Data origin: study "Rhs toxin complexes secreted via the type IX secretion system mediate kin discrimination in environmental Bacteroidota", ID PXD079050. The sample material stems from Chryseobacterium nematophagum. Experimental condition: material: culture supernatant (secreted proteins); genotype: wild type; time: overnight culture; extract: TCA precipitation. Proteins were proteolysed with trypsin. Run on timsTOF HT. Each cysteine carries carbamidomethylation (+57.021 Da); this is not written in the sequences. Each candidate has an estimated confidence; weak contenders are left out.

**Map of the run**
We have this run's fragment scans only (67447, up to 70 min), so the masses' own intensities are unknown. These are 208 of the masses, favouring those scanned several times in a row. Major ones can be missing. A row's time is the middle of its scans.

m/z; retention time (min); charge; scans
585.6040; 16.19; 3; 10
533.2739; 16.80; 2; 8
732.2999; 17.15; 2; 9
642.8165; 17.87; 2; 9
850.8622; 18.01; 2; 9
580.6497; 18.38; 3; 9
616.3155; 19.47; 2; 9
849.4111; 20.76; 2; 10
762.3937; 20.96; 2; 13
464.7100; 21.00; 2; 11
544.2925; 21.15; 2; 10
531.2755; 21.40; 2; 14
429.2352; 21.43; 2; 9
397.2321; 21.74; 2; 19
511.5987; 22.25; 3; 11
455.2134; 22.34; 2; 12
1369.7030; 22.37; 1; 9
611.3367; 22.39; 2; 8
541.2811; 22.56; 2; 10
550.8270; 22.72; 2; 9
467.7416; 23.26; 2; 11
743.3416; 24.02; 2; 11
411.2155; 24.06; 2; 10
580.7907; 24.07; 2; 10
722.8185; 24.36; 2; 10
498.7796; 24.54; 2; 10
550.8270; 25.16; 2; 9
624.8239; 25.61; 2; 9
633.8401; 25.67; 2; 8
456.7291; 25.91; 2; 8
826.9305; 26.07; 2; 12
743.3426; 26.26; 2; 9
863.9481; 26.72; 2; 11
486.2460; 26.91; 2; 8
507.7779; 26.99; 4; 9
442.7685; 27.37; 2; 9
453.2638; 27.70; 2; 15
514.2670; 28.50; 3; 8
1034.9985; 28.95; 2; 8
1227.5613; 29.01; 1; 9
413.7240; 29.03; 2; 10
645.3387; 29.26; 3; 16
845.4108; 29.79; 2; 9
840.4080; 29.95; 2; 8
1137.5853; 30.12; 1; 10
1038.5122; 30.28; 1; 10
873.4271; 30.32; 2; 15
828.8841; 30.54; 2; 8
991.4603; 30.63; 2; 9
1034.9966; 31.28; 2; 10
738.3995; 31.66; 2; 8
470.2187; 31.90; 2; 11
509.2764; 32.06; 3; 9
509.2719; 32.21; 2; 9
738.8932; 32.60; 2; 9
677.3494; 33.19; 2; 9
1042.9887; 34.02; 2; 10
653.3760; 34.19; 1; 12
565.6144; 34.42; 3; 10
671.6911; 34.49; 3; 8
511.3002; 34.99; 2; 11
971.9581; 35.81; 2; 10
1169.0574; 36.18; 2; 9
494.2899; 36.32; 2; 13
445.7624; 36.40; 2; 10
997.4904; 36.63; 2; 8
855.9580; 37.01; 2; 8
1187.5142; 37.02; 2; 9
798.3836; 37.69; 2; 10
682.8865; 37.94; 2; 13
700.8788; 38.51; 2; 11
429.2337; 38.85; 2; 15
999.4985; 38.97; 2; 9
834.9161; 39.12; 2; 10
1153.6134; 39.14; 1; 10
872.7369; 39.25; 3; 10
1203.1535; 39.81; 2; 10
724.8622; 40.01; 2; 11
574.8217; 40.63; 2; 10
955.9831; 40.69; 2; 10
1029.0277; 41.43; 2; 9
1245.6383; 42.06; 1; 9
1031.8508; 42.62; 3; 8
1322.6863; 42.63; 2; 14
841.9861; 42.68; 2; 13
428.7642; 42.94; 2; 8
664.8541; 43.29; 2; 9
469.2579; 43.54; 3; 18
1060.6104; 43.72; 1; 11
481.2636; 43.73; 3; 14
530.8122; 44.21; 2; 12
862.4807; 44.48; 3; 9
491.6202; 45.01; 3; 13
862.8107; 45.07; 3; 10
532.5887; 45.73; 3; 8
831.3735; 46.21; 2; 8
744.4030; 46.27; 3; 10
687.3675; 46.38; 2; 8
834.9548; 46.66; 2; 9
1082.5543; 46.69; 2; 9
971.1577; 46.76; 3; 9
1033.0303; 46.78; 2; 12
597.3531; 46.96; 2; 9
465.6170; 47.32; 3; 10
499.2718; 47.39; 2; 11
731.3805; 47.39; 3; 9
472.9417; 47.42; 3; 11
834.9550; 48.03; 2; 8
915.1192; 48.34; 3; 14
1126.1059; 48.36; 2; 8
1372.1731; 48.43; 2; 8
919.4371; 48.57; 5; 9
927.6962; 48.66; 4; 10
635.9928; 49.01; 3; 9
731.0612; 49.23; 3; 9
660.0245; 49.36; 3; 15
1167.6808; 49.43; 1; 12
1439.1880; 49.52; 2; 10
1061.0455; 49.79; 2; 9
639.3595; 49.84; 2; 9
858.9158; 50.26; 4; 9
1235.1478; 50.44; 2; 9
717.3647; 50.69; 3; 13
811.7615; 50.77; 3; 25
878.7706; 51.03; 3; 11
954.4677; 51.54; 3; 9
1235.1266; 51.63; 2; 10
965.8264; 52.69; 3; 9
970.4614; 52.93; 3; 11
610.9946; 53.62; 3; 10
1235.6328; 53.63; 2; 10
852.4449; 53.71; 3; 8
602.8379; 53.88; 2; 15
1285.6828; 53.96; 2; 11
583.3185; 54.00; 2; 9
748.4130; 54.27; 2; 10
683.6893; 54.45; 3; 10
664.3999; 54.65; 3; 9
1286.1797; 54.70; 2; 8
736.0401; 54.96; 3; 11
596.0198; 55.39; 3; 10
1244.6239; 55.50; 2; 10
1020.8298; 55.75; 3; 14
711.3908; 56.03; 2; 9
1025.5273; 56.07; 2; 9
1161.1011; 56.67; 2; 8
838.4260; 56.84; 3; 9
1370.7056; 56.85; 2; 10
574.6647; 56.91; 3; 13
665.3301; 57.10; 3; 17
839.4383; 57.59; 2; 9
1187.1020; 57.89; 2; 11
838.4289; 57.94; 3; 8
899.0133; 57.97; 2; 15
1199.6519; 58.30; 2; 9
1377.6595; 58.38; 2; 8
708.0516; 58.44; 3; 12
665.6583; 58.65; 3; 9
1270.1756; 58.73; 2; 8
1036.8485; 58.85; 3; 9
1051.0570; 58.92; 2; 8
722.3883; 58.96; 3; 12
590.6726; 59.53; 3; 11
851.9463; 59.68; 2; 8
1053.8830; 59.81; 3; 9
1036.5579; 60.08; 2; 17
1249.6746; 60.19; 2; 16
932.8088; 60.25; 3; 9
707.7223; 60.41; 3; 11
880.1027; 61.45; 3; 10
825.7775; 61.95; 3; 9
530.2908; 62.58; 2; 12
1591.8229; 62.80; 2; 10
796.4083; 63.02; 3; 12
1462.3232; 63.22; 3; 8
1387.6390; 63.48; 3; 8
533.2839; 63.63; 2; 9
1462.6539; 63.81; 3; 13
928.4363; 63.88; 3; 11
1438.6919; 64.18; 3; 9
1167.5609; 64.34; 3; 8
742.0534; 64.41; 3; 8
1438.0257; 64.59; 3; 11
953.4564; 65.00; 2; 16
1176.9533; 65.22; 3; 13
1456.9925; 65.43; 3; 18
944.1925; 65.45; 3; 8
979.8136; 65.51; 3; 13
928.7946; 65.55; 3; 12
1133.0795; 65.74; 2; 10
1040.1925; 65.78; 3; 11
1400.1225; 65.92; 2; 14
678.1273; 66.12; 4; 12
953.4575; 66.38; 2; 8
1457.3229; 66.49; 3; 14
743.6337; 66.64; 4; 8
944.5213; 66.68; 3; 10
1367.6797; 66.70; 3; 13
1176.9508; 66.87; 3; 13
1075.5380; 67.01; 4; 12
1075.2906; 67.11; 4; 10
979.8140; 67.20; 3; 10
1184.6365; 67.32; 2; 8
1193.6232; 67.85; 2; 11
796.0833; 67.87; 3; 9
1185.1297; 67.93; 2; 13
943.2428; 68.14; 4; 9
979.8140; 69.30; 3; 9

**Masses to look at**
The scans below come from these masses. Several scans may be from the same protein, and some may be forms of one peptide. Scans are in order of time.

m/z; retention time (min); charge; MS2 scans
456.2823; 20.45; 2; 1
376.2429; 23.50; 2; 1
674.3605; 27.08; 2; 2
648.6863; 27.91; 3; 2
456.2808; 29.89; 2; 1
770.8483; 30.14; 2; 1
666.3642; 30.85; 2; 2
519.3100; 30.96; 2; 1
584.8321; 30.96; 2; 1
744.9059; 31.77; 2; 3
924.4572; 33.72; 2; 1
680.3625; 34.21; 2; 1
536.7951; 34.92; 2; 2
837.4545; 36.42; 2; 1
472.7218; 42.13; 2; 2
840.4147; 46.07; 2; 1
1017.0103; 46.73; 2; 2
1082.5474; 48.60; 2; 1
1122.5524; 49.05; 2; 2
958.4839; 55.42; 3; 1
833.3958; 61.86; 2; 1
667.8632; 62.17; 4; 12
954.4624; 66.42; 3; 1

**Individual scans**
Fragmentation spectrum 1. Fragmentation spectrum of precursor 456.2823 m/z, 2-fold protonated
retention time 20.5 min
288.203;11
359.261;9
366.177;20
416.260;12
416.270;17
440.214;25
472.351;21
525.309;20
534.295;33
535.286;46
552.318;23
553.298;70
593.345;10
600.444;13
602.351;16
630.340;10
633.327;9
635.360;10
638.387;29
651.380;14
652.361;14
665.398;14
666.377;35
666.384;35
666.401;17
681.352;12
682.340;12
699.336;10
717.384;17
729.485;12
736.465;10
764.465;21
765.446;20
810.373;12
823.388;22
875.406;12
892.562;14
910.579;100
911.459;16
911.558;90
Labelled peaks: y3+ +IVK (359.261), y4+ +L (472.351), y5+ +K (600.444), y6+ +E (729.485), b4+ (440.214), b5+ +L (553.298), b6+ +I (666.384), b7+ +V (765.446), b5-H2O+ (535.286), a6+ (638.387), precursor+ (911.558)
Possible identities:
  [-17.0265]-QAEKLIVK: almost certain, 99%
Source protein: T9SS C-terminal target domain-containing protein (D1632_13800, A0A3M7L7E8)

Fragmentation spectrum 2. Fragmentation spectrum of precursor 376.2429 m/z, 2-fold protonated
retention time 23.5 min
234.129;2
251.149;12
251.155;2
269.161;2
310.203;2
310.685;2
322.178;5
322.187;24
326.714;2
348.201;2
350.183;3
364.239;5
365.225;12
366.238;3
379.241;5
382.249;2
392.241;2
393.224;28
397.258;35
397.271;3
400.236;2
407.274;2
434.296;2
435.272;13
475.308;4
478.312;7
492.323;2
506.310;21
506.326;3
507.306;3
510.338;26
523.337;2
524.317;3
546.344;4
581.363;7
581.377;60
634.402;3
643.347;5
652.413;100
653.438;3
Labelled peaks: y3+ +HLK (397.258), y4+ +L (510.338), y5+ +A (581.377), y6+ +A (652.413), y6++ (326.714), internal LH (251.149), internal ALH (322.187), internal AALH (393.224), internal ALHL (435.272)
Possible identities:
  VAALHLK: highly likely, 95%
Source protein: Adenosylhomocysteinase (ahcY, A0A3M7TG64)

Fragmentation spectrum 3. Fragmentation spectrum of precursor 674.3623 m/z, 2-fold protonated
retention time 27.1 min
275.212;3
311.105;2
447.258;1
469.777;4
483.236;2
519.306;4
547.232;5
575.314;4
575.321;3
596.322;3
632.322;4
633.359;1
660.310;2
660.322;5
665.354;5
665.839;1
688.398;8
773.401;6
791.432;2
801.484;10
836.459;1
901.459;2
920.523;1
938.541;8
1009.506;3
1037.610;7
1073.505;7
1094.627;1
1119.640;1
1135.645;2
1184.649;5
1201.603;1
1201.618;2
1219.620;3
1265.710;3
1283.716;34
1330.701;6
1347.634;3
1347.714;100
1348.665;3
Labelled peaks: y2+ +KK (275.212), y4+ +GD (447.258), y5+ +Q (575.314), y6+ +I (688.398), y7+ +I (801.484), y8+ +H (938.541), y8++ (469.777), y9+ +V (1037.610), y9++ (519.306), y10+ +M[+15.9949] (1184.649), b2+ +YM[+15.9949] (311.105), b4+ +VH (547.232), b5+ +I (660.322), b6+ +I (773.401), b7+ +Q (901.459), b9+ +GD (1073.505), b10+ +K (1201.603), y8-H2O+ (920.523), b4-CH4SO+ (483.236), b5-CH4SO+ (596.322), b9-CH4SO+ (1009.506), a5+ (632.322), precursor-H2O++ (665.354), precursor-NH3++ (665.839), precursor+ (1347.714)
Possible identities:
  YM[+15.9949]VHIIQGDKK: almost certain, 99%
Source protein: T9SS C-terminal target domain-containing protein (D1632_13800, A0A3M7L7E8)

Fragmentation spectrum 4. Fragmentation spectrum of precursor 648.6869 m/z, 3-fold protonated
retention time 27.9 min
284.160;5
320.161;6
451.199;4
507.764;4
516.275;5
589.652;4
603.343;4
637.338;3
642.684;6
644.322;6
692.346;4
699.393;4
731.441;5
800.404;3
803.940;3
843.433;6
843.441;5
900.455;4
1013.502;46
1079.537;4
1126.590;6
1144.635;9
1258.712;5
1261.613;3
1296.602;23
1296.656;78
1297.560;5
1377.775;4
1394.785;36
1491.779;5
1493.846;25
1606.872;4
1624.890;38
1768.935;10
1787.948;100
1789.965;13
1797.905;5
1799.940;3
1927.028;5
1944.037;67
Labelled peaks: y5+ (603.343), y6+ +K (731.441), y9++ +QGD (516.275), y10+ +I (1144.635), y12+ +HI (1394.785), y13+ +V (1493.846), y14+ +M (1624.890), y15+ +Y (1787.948), b3+ +GVY (320.161), b4+ +M (451.199), b7+ +VHI (800.404), b16+ (1797.905), y9-NH3++ (507.764), y12-NH3+ (1377.775), y14-H2O+ (1606.872), y14-H2O++ (803.940), precursor-H2O+++ (642.684), precursor+ (1944.037)
Possible identities:
  GVYMVHIIQGDKKQAEK: almost certain, 99%
Source protein: T9SS C-terminal target domain-containing protein (D1632_13800, A0A3M7L7E8)

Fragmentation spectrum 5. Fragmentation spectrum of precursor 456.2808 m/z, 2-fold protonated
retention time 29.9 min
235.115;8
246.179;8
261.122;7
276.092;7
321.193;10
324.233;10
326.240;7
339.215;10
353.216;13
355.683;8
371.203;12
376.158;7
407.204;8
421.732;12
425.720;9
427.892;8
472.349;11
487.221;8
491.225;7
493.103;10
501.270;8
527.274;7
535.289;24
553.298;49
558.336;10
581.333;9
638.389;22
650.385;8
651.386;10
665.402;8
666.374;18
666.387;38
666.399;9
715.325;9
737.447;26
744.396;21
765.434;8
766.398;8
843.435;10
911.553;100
The same precursor as scan 1, but 9 min later. The peaks in common include that scan's b5+, b6+ and y4+.
Labelled peaks: y2+ +VK (246.179), y4+ +LI (472.349), b5+ (553.298), b6+ +I (666.387), b5-H2O+ (535.289), a6+ (638.389), precursor+ (911.553)
Possible identities:
  [-17.0265]-QAEKLIVK: highly likely, 90%
Source protein: T9SS C-terminal target domain-containing protein (D1632_13800, A0A3M7L7E8)

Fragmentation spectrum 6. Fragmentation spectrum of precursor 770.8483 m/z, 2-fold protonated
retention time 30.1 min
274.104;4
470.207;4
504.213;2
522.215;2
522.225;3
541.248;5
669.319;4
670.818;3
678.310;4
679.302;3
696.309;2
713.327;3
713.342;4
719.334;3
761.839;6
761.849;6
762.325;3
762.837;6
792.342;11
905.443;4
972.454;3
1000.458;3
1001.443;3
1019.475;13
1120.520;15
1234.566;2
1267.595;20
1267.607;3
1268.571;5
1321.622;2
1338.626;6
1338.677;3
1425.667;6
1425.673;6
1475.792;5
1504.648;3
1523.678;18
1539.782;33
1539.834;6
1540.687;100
Labelled peaks: y3+ +YCK (470.207), y4+ +A (541.248), y5+ +H (678.310), y6+ +N (792.342), y7+ +L (905.443), y8+ +N (1019.475), y9+ +T (1120.520), y10+ +F (1267.595), y11+ +A (1338.626), y12+ +S (1425.667), y12++ (713.327), b3+ +DSA (274.104), b5+ +FT (522.215), b9+ (1000.458), b11+ +AY (1234.566), y11-NH3+ (1321.622), b5-H2O+ (504.213), a9+ (972.454), precursor-H2O++ (761.839), precursor-NH3++ (762.325), precursor+ (1540.687)
Possible identities:
  DSAFTNLNHAYCK: almost certain, 99%
Source protein: Fe-S cluster assembly protein SufD (sufD, A0A3M7LH30)

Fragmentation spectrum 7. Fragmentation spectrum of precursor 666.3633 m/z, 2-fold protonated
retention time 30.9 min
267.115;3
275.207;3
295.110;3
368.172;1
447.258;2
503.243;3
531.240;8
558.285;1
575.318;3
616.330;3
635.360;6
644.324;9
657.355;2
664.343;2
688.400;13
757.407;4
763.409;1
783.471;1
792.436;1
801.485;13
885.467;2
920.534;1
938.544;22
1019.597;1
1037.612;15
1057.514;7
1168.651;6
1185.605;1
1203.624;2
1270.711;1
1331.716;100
Compared with scan 3, the neutral mass is about 16.00 Da lighter. The peaks in common include that scan's y2+, y4+, y5+, y6+, y7+, y8+ and y9+. Moved by the same mass: that scan's b2+ to 295.110, b4+ to 531.240, b5+ to 644.324, b6+ to 757.407, b7+ to 885.467.
Labelled peaks: y2+ +KK (275.207), y4+ +GD (447.258), y5+ +Q (575.318), y6+ +I (688.400), y7+ +I (801.485), y8+ +H (938.544), y9+ +V (1037.612), y10+ +M (1168.651), b2+ +YM (295.110), b4+ +VH (531.240), b5+ +I (644.324), b6+ +I (757.407), b7+ +Q (885.467), b9+ +GD (1057.514), b10+ +K (1185.605), y5-NH3+ (558.285), y7-H2O+ (783.471), y8-H2O+ (920.534), y9-H2O+ (1019.597), a2+ (267.115), a4+ (503.243), a5+ (616.330), precursor-H2O++ (657.355), precursor+ (1331.716)
Possible identities:
  YMVHIIQGDKK: almost certain, 99%
Source protein: T9SS C-terminal target domain-containing protein (D1632_13800, A0A3M7L7E8)

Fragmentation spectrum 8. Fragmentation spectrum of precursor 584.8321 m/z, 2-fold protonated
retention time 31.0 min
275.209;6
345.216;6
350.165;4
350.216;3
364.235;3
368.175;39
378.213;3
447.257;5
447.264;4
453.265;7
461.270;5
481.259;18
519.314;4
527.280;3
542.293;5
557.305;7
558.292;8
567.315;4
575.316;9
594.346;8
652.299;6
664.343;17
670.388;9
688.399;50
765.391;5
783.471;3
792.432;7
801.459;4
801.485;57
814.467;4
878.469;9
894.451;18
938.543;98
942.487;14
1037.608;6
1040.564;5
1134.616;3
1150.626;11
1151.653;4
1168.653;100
Compared with scan 7, the neutral mass is about 163.06 Da lighter. The peaks in common include scan 7's y2+, y4+, y5+, y6+, y7+, y8+ and y9+. Shifted by that mass: scan 7's b4+ to 368.175 (b3+ here), b5+ to 481.259 (b4+ here), b6+ to 594.346 (b5+ here), b9+ to 894.451 (b8+ here).
Labelled peaks: y2+ +KK (275.209), y4+ +GD (447.257), y5+ +Q (575.316), y6+ +I (688.399), y7+ +I (801.485), y8+ +H (938.543), y9+ +V (1037.608), y9++ (519.314), b3+ +MVH (368.175), b4+ +I (481.259), b5+ +I (594.346), b8+ +QGD (894.451), y5-H2O+ (557.305), y5-NH3+ (558.292), y6-H2O+ (670.388), y7-H2O+ (783.471), b3-H2O+ (350.165), a4+ (453.265), precursor+ (1168.653), internal VHI (350.216), internal HII (364.235)
Possible identities:
  MVHIIQGDKK: almost certain, 99%
Source protein: T9SS C-terminal target domain-containing protein (D1632_13800, A0A3M7L7E8)

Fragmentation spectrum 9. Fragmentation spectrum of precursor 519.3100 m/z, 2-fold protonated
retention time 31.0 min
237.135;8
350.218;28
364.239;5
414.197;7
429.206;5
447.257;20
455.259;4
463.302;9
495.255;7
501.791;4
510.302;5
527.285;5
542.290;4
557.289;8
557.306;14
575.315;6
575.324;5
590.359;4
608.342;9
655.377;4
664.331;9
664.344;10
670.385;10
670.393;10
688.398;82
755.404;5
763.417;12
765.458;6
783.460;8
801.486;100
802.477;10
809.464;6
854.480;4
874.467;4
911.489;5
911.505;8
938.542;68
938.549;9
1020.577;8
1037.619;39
Relative to scan 8, the neutral mass is about 131.04 Da lighter. Shared peaks include that scan's y4+, y5+, y6+, y7+ and y8+. Moved by the same mass: scan 8's b3+ to 237.135 (b2+ here), b4+ to 350.218 (b3+ here), b5+ to 463.302 (b4+ here), b8+ to 763.417 (b7+ here).
Labelled peaks: y4+ (447.257), y5+ +Q (575.315), y6+ +I (688.398), y7+ +I (801.486), y8+ +H (938.542), b2+ +VH (237.135), b3+ +I (350.218), b4+ +I (463.302), b7+ +QGD (763.417), y5-H2O+ (557.306), y6-H2O+ (670.385), b8-NH3+ (874.467), precursor-H2O++ (510.302), internal IQGD (414.197), internal QGDK (429.206)
Possible identities:
  VHIIQGDKK: almost certain, 99%
Source protein: T9SS C-terminal target domain-containing protein (D1632_13800, A0A3M7L7E8)

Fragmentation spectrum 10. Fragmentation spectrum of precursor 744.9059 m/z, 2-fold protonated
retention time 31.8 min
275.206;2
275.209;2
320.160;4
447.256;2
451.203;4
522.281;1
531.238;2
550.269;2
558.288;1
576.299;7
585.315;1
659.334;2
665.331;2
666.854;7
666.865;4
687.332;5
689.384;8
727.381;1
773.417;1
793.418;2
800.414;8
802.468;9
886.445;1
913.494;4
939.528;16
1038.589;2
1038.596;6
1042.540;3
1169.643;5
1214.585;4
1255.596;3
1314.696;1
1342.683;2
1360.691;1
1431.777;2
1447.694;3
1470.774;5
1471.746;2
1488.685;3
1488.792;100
Compared with scan 7, the neutral mass is about 157.09 Da heavier. Shared peaks include scan 7's y2+ and y4+. Moved by the same mass: scan 7's b7+ to 1042.540 (b9+ here), b9+ to 1214.585 (b11+ here), b10+ to 1342.683 (b12+ here).
Labelled peaks: y2+ +KK (275.209), y4+ +GD (447.256), y5+ +Q[+0.9840] (576.299), y6+ +I (689.384), y7+ +I (802.468), y8+ +H (939.528), y9+ +V (1038.596), y10+ +M (1169.643), y10++ (585.315), y11++ +Y (666.854), y12+ +V (1431.777), b3+ +GVY (320.160), b4+ +M (451.203), b5+ +V (550.269), b6+ +H (687.332), b7+ +I (800.414), b8+ +I (913.494), b9+ +Q[+0.9840] (1042.540), b11+ +GD (1214.585), b12+ +K (1342.683), y5-H2O+ (558.288), y11-H2O+ (1314.696), a6+ (659.334), precursor+ (1488.792), internal YMVH (531.238)
Possible identities:
  GVYMVHIIQ[+0.9840]GDKK: almost certain, 99%
Source protein: T9SS C-terminal target domain-containing protein (D1632_13800, A0A3M7L7E8)

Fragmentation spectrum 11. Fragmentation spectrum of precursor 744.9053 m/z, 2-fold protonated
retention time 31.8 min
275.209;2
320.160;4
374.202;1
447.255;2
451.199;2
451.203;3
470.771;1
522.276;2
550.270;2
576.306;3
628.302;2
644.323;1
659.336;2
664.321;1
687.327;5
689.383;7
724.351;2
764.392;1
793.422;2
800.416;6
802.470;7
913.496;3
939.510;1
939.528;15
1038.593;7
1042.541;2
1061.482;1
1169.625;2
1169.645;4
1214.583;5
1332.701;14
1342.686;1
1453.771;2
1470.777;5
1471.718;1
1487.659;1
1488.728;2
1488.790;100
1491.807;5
The same precursor as scan 10 and at about the same time. The peaks in common include that scan's y2+, y4+, y5+, y6+, y7+, y8+, y9+ and y10+.
Labelled peaks: y2+ +KK (275.209), y4+ +GD (447.255), y5+ +Q[+0.9840] (576.306), y6+ +I (689.383), y7+ +I (802.470), y8+ +H (939.528), y9+ +V (1038.593), y10+ +M (1169.625), y11+ +Y (1332.701), b3+ +GVY (320.160), b4+ +M (451.199), b5+ +V (550.270), b6+ +H (687.327), b7+ +I (800.416), b8+ +I (913.496), b9+ +Q[+0.9840] (1042.541), b11+ +GD (1214.583), b12+ +K (1342.686), a5+ (522.276), a6+ (659.336), precursor+ (1488.790)
Possible identities:
  GVYMVHIIQ[+0.9840]GDKK: almost certain, 99%
Source protein: T9SS C-terminal target domain-containing protein (D1632_13800, A0A3M7L7E8)

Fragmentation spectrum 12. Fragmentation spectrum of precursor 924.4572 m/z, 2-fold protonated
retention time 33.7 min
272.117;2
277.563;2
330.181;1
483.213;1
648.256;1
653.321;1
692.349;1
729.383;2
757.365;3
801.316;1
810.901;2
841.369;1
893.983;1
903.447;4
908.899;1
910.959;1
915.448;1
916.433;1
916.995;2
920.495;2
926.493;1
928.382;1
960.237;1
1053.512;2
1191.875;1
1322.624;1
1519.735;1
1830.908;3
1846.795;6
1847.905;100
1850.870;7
Labelled peaks: y8+ (920.495), y14+ (1519.735), b7+ (757.365), y8-NH3+ (903.447), b13-H2O+ (1322.624), precursor-H2O++ (915.448), precursor+ (1847.905)
Possible identities:
  TQVFSGHGNPTTIGFER: about even, 60%
Source protein: MBL fold metallo-hydrolase (D1632_16375, A0A3M7L7I0), if the peptide is right

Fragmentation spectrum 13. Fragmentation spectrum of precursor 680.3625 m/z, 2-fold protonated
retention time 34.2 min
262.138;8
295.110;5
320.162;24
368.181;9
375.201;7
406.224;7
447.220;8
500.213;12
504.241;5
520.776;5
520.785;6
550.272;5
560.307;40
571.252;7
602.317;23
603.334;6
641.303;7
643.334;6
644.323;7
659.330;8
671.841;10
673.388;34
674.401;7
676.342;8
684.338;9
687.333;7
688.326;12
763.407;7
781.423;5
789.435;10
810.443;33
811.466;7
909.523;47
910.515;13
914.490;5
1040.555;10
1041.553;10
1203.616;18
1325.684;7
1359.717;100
Relative to scan 4, this peptide measures about 584.33 Da lighter. Recurring here: scan 4's b3+. Moved by the same mass: that scan's y10+ to 560.307 (y5+ here), y12+ to 810.443 (y7+ here), y13+ to 909.523 (y8+ here), y14+ to 1040.555 (y9+ here), y15+ to 1203.616 (y10+ here).
Labelled peaks: y2+ +DK (262.138), y4+ +QG (447.220), y5+ +I (560.307), y6+ +I (673.388), y7+ +H (810.443), y8+ +V (909.523), y9+ +M (1040.555), y9++ (520.785), y10+ +Y (1203.616), y10++ (602.317), b3+ +GVY (320.162), b5+ +MV (550.272), b6+ +H (687.333), b9+ +IIQ (1041.553), y11-NH3++ (643.334), a6+ (659.330), precursor-NH3++ (671.841), precursor+ (1359.717), internal YM (295.110)
Possible identities:
  GVYMVHIIQGDK: almost certain, 99%
Source protein: T9SS C-terminal target domain-containing protein (D1632_13800, A0A3M7L7E8)

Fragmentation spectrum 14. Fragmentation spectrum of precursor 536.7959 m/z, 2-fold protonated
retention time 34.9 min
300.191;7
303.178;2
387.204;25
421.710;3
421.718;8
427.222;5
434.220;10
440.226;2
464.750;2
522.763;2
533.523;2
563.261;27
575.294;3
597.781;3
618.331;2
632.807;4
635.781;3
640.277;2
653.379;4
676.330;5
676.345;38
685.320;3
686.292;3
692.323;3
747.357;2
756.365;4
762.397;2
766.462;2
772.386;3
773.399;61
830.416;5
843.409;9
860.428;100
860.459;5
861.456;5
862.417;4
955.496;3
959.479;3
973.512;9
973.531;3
Labelled peaks: y2+ +QR (303.178), y3+ +M (434.220), y4+ +E (563.261), y5+ +L (676.345), y6+ +P (773.399), y6++ (387.204), y7+ +S (860.428), y8+ +L (973.512), b3+ +VLS (300.191), y6-NH3+ (756.365), y7-NH3+ (843.409), y7-H2O++ (421.710), y8-H2O+ (955.496), internal SPLE (427.222)
Possible identities:
  VLSPLEMQR: almost certain, 99%
Source protein: F5/8 type C domain-containing protein (D1632_13725, A0A3M7L7B7)

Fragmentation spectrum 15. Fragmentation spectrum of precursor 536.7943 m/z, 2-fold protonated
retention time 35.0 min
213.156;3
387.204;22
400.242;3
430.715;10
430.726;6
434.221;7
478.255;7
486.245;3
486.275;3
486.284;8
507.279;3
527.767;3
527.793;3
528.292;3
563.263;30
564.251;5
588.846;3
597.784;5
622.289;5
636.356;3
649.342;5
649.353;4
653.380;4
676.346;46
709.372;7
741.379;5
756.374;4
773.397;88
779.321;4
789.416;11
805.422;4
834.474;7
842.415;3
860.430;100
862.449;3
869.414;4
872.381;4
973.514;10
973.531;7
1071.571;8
Same precursor as scan 14 and at about the same time. Recurring here: scan 14's y3+, y4+, y5+, y6+, y6++, y7+ and y8+.
Labelled peaks: y3+ +MQR (434.221), y4+ +E (563.263), y5+ +L (676.346), y6+ +P (773.397), y6++ (387.204), y7+ +S (860.430), y7++ (430.715), y8+ +L (973.514), b2+ +VL (213.156), y6-NH3+ (756.374), y7-H2O+ (842.415), y8-H2O++ (478.255), precursor-H2O++ (527.793), precursor-NH3++ (528.292)
Possible identities:
  VLSPLEMQR: almost certain, 99%
Source protein: F5/8 type C domain-containing protein (D1632_13725, A0A3M7L7B7)

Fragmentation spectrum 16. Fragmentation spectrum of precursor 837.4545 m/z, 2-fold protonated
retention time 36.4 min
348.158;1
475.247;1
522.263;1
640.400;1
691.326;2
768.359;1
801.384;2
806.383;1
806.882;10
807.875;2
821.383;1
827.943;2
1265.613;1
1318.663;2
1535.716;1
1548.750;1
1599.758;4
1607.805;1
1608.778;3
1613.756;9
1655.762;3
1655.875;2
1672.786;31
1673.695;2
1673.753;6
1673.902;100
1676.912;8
Labelled peaks: y4+ (475.247), y6+ +TD (691.326), b6+ (640.400), precursor+ (1673.902)
Possible identities:
  KLGVELETLTDEQAK: about even, 60%
Source protein: Adenosylhomocysteinase (ahcY, A0A3M7TG64), if the peptide is right

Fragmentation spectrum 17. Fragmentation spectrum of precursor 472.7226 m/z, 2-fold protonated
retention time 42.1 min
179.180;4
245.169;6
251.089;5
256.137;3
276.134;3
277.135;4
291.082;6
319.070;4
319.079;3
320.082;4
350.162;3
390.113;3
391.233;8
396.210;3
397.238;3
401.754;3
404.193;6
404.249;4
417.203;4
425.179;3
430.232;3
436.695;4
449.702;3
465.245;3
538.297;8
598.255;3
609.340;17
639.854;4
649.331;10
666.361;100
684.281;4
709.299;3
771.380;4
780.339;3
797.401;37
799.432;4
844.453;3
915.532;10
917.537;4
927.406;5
Labelled peaks: y3+ +FPK (391.233), y4+ +F (538.297), b6-H2O+ (780.339)
Possible identities:
  EYNFFPK: highly likely, 85%
Source protein: Fe-S cluster assembly protein SufD (sufD, A0A3M7LH30)

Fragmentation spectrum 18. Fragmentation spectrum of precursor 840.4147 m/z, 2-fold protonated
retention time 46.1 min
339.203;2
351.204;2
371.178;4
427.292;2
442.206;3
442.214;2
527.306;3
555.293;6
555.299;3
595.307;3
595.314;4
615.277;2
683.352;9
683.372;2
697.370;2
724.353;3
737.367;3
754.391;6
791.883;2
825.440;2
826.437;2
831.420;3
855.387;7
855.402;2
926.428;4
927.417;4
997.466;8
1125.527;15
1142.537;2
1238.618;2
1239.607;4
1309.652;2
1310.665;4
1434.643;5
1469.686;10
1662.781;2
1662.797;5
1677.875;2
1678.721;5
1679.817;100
Labelled peaks: y5+ (595.307), y6+ +E (724.353), y7+ +M (855.387), y8+ +A (926.428), y9+ +A (997.466), y10+ +Q (1125.527), y11+ +L (1238.618), y12+ +A (1309.652), y13+ +C (1469.686), y14++ +I (791.883), b3+ +PIC (371.178), b4+ +A (442.214), b5+ +L (555.299), b6+ +Q (683.352), b7+ +A (754.391), b8+ +A (825.440), b11+ +MEG (1142.537), b13+ +YE (1434.643), b7-NH3+ (737.367), a5+ (527.306), precursor-H2O++ (831.420), precursor+ (1679.817), y12+ iso1 (1310.665)
Possible identities:
  PICALQAAMEGYEVK: almost certain, 99%
Source protein: Adenosylhomocysteinase (ahcY, A0A3M7TG64)

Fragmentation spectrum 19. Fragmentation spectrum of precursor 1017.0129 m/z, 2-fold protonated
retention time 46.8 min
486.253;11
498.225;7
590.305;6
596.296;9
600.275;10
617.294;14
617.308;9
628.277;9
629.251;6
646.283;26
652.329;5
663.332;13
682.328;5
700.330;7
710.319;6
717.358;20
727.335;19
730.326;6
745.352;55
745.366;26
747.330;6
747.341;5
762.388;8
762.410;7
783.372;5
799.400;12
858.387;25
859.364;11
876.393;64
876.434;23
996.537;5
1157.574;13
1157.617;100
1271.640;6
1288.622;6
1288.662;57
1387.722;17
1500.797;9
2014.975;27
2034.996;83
Labelled peaks: y6+ (663.332), y7+ +V (762.410), y8+ +N (876.434), y11+ +PAI (1157.617), y12+ +M (1288.662), y13+ +V (1387.722), y14+ +L (1500.797), b6+ (646.283), b7+ +V (745.352), b8+ +M (876.393), b11+ +PAI (1157.574), y7-NH3+ (745.366), y9-H2O++ (486.253), y12-NH3+ (1271.640), b6-H2O+ (628.277), b6-NH3+ (629.251), b7-H2O+ (727.335), b8-H2O+ (858.387), b8-NH3+ (859.364), a7+ (717.358)
Possible identities:
  MQN[+0.9840]GTLVMPAINVNDSVTK: about even, 55%
  MQ[+0.9840]NGTLVMPAINVNDSVTK: less likely, 25%
The site of the modification is ambiguous.
Source protein: Adenosylhomocysteinase (ahcY, A0A3M7TG64), if the peptide is right

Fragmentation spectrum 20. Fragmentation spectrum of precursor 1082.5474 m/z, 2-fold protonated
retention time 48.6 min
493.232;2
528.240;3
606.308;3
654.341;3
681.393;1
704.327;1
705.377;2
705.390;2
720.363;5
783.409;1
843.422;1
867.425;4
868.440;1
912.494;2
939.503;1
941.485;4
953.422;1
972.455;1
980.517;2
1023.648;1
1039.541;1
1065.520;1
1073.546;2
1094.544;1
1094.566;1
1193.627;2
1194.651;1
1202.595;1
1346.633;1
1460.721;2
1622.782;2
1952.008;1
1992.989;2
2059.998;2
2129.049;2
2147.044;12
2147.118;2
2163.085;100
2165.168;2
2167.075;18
Labelled peaks: y7+ (720.363), y8+ +F (867.425), y9+ +L (980.517), y10+ +N (1094.566), y11+ +V (1193.627), y18+ (1992.989), b5+ (528.240), b9-H2O+ (953.422)
Possible identities:
  GNIDQNTEVVNLFSSSVNAR: highly likely, 90%
Source protein: F5/8 type C domain-containing protein (D1632_13725, A0A3M7L7B7)
Probable second peptide in the scan: IYTDLVNSGYTGVQATYTAK, charge 2, m/z 1083.04; its peaks: b4+ (493.232), y6+ (654.341), b6+ (705.377), y10+ (1039.541)

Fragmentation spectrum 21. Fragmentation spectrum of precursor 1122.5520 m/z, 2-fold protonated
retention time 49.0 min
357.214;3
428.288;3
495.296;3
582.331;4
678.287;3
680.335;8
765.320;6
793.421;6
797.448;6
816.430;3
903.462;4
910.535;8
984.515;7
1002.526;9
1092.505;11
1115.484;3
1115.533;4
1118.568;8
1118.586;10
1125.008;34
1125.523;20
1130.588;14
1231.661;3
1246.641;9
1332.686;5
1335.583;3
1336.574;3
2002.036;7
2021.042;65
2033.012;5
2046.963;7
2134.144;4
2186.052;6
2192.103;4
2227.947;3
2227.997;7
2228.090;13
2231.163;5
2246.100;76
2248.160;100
Labelled peaks: y5+ (678.287), y6+ +S (765.320), b4+ (357.214), b8+ (797.448), b9+ +I (910.535), b12+ +GYT (1231.661)
Possible identities:
  VVTGVINNIGYTFTSDQEMR: highly likely, 90%
Source protein: F5/8 type C domain-containing protein (D1632_13725, A0A3M7L7B7)

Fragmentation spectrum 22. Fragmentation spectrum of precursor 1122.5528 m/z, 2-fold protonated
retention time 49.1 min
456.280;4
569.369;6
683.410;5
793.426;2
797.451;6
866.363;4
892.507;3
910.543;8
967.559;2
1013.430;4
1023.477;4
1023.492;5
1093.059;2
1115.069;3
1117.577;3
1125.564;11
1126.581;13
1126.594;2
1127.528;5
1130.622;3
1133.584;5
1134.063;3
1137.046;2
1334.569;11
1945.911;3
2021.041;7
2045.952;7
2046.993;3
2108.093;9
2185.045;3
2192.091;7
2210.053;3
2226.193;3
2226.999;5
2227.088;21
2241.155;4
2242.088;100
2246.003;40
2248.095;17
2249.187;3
Labelled peaks: y7+ (866.363), y8+ +F (1013.430), y11+ +GYT (1334.569), y18+ (2045.952), y18++ (1023.477), b5+ (456.280), b6+ +I (569.369), b7+ +N (683.410), b8+ +N (797.451), b9+ +I (910.543), b10+ +G (967.559), b11+ +Y (1130.622), b9-H2O+ (892.507)
Possible identities:
  VVTGVINNIGYTFTSDQEMR: almost certain, 99%
Source protein: F5/8 type C domain-containing protein (D1632_13725, A0A3M7L7B7)

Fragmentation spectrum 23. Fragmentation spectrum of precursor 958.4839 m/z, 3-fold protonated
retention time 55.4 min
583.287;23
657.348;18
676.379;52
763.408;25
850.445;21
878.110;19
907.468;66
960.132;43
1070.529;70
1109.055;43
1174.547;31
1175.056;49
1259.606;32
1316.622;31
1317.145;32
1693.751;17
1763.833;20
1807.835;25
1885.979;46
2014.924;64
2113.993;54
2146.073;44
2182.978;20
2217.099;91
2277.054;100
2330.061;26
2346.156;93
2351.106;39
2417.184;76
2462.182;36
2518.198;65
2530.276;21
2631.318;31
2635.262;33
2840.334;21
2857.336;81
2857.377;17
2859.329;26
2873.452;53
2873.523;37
Labelled peaks: y17+ (1885.979), y19+ +EM (2146.073), y20+ +A (2217.099), y20++ (1109.055), y21+ +E (2346.156), y22+ +A (2417.184), y23+ +L (2530.276), y24+ +T (2631.318), b6+ (657.348), precursor+ (2873.452)
Possible identities:
  EITLAEAEMPGLMAIREEYGPSQPLK: highly likely, 90%
Source protein: Adenosylhomocysteinase (ahcY, A0A3M7TG64)
Probable second peptide in the scan: MLNGLAYVSYHTNDNLYGSSPYGALR, charge 3, m/z 959.46; its peaks: y6+ (676.379), y7+ (763.408), y8+ (850.445), y9+ (907.468), y10+ (1070.529), y18+ (2014.924), y19+ (2113.993), y20+ (2277.054), y23+ (2518.198)

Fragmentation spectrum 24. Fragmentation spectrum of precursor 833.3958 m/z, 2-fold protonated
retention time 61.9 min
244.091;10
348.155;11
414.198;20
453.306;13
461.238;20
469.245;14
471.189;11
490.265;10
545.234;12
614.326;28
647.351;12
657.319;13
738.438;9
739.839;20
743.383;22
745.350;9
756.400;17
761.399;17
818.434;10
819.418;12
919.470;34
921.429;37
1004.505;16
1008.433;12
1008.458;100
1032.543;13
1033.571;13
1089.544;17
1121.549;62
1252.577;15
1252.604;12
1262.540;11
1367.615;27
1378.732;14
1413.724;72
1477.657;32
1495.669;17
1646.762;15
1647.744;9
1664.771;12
Labelled peaks: y4+ (614.326), y5+ +F (761.399), y6+ +C (921.429), y7+ +S (1008.458), y8+ +L (1121.549), y9+ +M (1252.577), y10+ +D (1367.615), y11+ +Q (1495.669), b4+ (414.198), b5+ +M (545.234), b7+ +LS (745.350), y11-H2O+ (1477.657), y11-NH3++ (739.839), internal QD (244.091)
Possible identities:
  GIQDMLSCFYYLR: almost certain, 99%
Source protein: DUF3108 domain-containing protein (D1631_15290, A0A3M7TJB9)

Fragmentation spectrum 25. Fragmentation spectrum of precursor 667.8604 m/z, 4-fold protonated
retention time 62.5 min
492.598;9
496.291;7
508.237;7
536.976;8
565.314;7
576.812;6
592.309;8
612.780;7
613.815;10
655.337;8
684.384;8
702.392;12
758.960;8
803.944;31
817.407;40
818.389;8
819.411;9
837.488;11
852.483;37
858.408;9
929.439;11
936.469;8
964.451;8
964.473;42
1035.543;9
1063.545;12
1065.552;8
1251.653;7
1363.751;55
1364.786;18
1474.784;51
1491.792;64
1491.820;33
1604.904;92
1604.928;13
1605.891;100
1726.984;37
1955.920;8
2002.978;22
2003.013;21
Labelled peaks: none made
Possible identities: unidentified
Some peaks fit a peptide that may have been co-isolated: KAVNTSTDFVIQLDNAIKNSYVVK, charge 4, m/z 667.61; its peaks: b8+ (817.407), y7+ (837.488), b9+ (964.473), b10+ (1063.545), y12+ (1363.751), y13+ (1491.820), y14+ (1604.904)

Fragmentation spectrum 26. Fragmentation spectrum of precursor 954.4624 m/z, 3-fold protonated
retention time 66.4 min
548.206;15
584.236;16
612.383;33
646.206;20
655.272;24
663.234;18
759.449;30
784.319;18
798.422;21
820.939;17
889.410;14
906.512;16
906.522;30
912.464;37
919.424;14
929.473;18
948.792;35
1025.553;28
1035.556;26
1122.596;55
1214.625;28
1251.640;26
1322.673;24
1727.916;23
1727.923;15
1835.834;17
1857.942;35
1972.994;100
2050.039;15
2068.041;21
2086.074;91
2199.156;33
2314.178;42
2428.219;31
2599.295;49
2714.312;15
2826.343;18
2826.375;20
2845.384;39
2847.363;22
Labelled peaks: y7+ (798.422), y8+ +N (912.464), y9+ +L (1025.553), y15++ (820.939), y16+ +S (1727.916), y18+ +NM (1972.994), y19+ +L (2086.074), y20+ +L (2199.156), y21+ +D (2314.178), y22+ +N (2428.219), y22++ (1214.625), y24+ +GN (2599.295), y25+ +D (2714.312), b5+ (548.206), b6+ +D (663.234), b8+ +LL (889.410), y12-NH3+ (1322.673), y19-H2O+ (2068.041), b6-NH3+ (646.206), precursor-NH3+++ (948.792)
Possible identities:
  FDGNNDLLNMSTSLSNLLNGTINHTR: highly likely, 90%
Source protein: F5/8 type C domain-containing protein (D1632_13725, A0A3M7L7B7)
Probable second peptide in the scan: GYFSEAESEFFGLIGPR, charge 2, m/z 953.45; its peaks: b5+ (584.236), y6+ (612.383), b6+ (655.272), y7+ (759.449), b7+ (784.319), y8+ (906.522), y9+ (1035.556), y10+ (1122.596), y11+ (1251.640)

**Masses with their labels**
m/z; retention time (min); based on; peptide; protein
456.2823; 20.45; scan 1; [-17.0265]-QAEKLIVK; T9SS C-terminal target domain-containing protein (A0A3M7L7E8)
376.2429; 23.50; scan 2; VAALHLK; ahcY
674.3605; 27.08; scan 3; YM[+15.9949]VHIIQGDKK; T9SS C-terminal target domain-containing protein (A0A3M7L7E8)
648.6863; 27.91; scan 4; GVYMVHIIQGDKKQAEK; T9SS C-terminal target domain-containing protein (A0A3M7L7E8)
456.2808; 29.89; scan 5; [-17.0265]-QAEKLIVK; T9SS C-terminal target domain-containing protein (A0A3M7L7E8)
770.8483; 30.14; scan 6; DSAFTNLNHAYCK; sufD
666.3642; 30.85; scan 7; YMVHIIQGDKK; T9SS C-terminal target domain-containing protein (A0A3M7L7E8)
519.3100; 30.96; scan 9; VHIIQGDKK; T9SS C-terminal target domain-containing protein (A0A3M7L7E8)
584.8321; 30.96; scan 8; MVHIIQGDKK; T9SS C-terminal target domain-containing protein (A0A3M7L7E8)
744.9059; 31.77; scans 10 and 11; GVYMVHIIQ[+0.9840]GDKK; T9SS C-terminal target domain-containing protein (A0A3M7L7E8)
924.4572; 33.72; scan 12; TQVFSGHGNPTTIGFER (uncertain); MBL fold metallo-hydrolase (A0A3M7L7I0), if the peptide is right
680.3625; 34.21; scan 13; GVYMVHIIQGDK; T9SS C-terminal target domain-containing protein (A0A3M7L7E8)
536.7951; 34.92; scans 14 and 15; VLSPLEMQR; F5/8 type C domain-containing protein (A0A3M7L7B7)
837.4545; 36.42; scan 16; KLGVELETLTDEQAK (uncertain); ahcY, if the peptide is right
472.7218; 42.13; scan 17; EYNFFPK; sufD
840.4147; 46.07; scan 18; PICALQAAMEGYEVK; ahcY
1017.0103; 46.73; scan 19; MQN[+0.9840]GTLVMPAINVNDSVTK (uncertain); ahcY, if the peptide is right
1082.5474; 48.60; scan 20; GNIDQNTEVVNLFSSSVNAR; F5/8 type C domain-containing protein (A0A3M7L7B7)
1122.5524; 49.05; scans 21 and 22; VVTGVINNIGYTFTSDQEMR; F5/8 type C domain-containing protein (A0A3M7L7B7)
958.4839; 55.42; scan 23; EITLAEAEMPGLMAIREEYGPSQPLK; ahcY
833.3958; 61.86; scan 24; GIQDMLSCFYYLR; DUF3108 domain-containing protein (A0A3M7TJB9)
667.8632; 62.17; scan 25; not assigned; -
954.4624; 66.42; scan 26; FDGNNDLLNMSTSLSNLLNGTINHTR; F5/8 type C domain-containing protein (A0A3M7L7B7)

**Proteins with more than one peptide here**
- Scans 1, 3, 4, 5, 7, 8, 9, 10, 11 and 13: 7 peptides of T9SS C-terminal target domain-containing protein (D1632_13800, A0A3M7L7E8). These scans cover residues 412-432 of its 432 residues.
- Scans 2, 18 and 23: 3 peptides of Adenosylhomocysteinase (ahcY, A0A3M7TG64). These scans cover residues 24-49, 251-265 and 399-405 of its 437 residues. Scans 16 and 19 may belong here too.
- Scans 6 and 17: 2 peptides of Fe-S cluster assembly protein SufD (sufD, A0A3M7LH30). These scans cover residues 45-51 and 122-134 of its 421 residues.
- Scans 14, 15, 20, 21, 22 and 26: 4 peptides of F5/8 type C domain-containing protein (D1632_13725, A0A3M7L7B7). These scans cover residues 89-114, 237-245, 553-572 and 2053-2072 of its 2396 residues.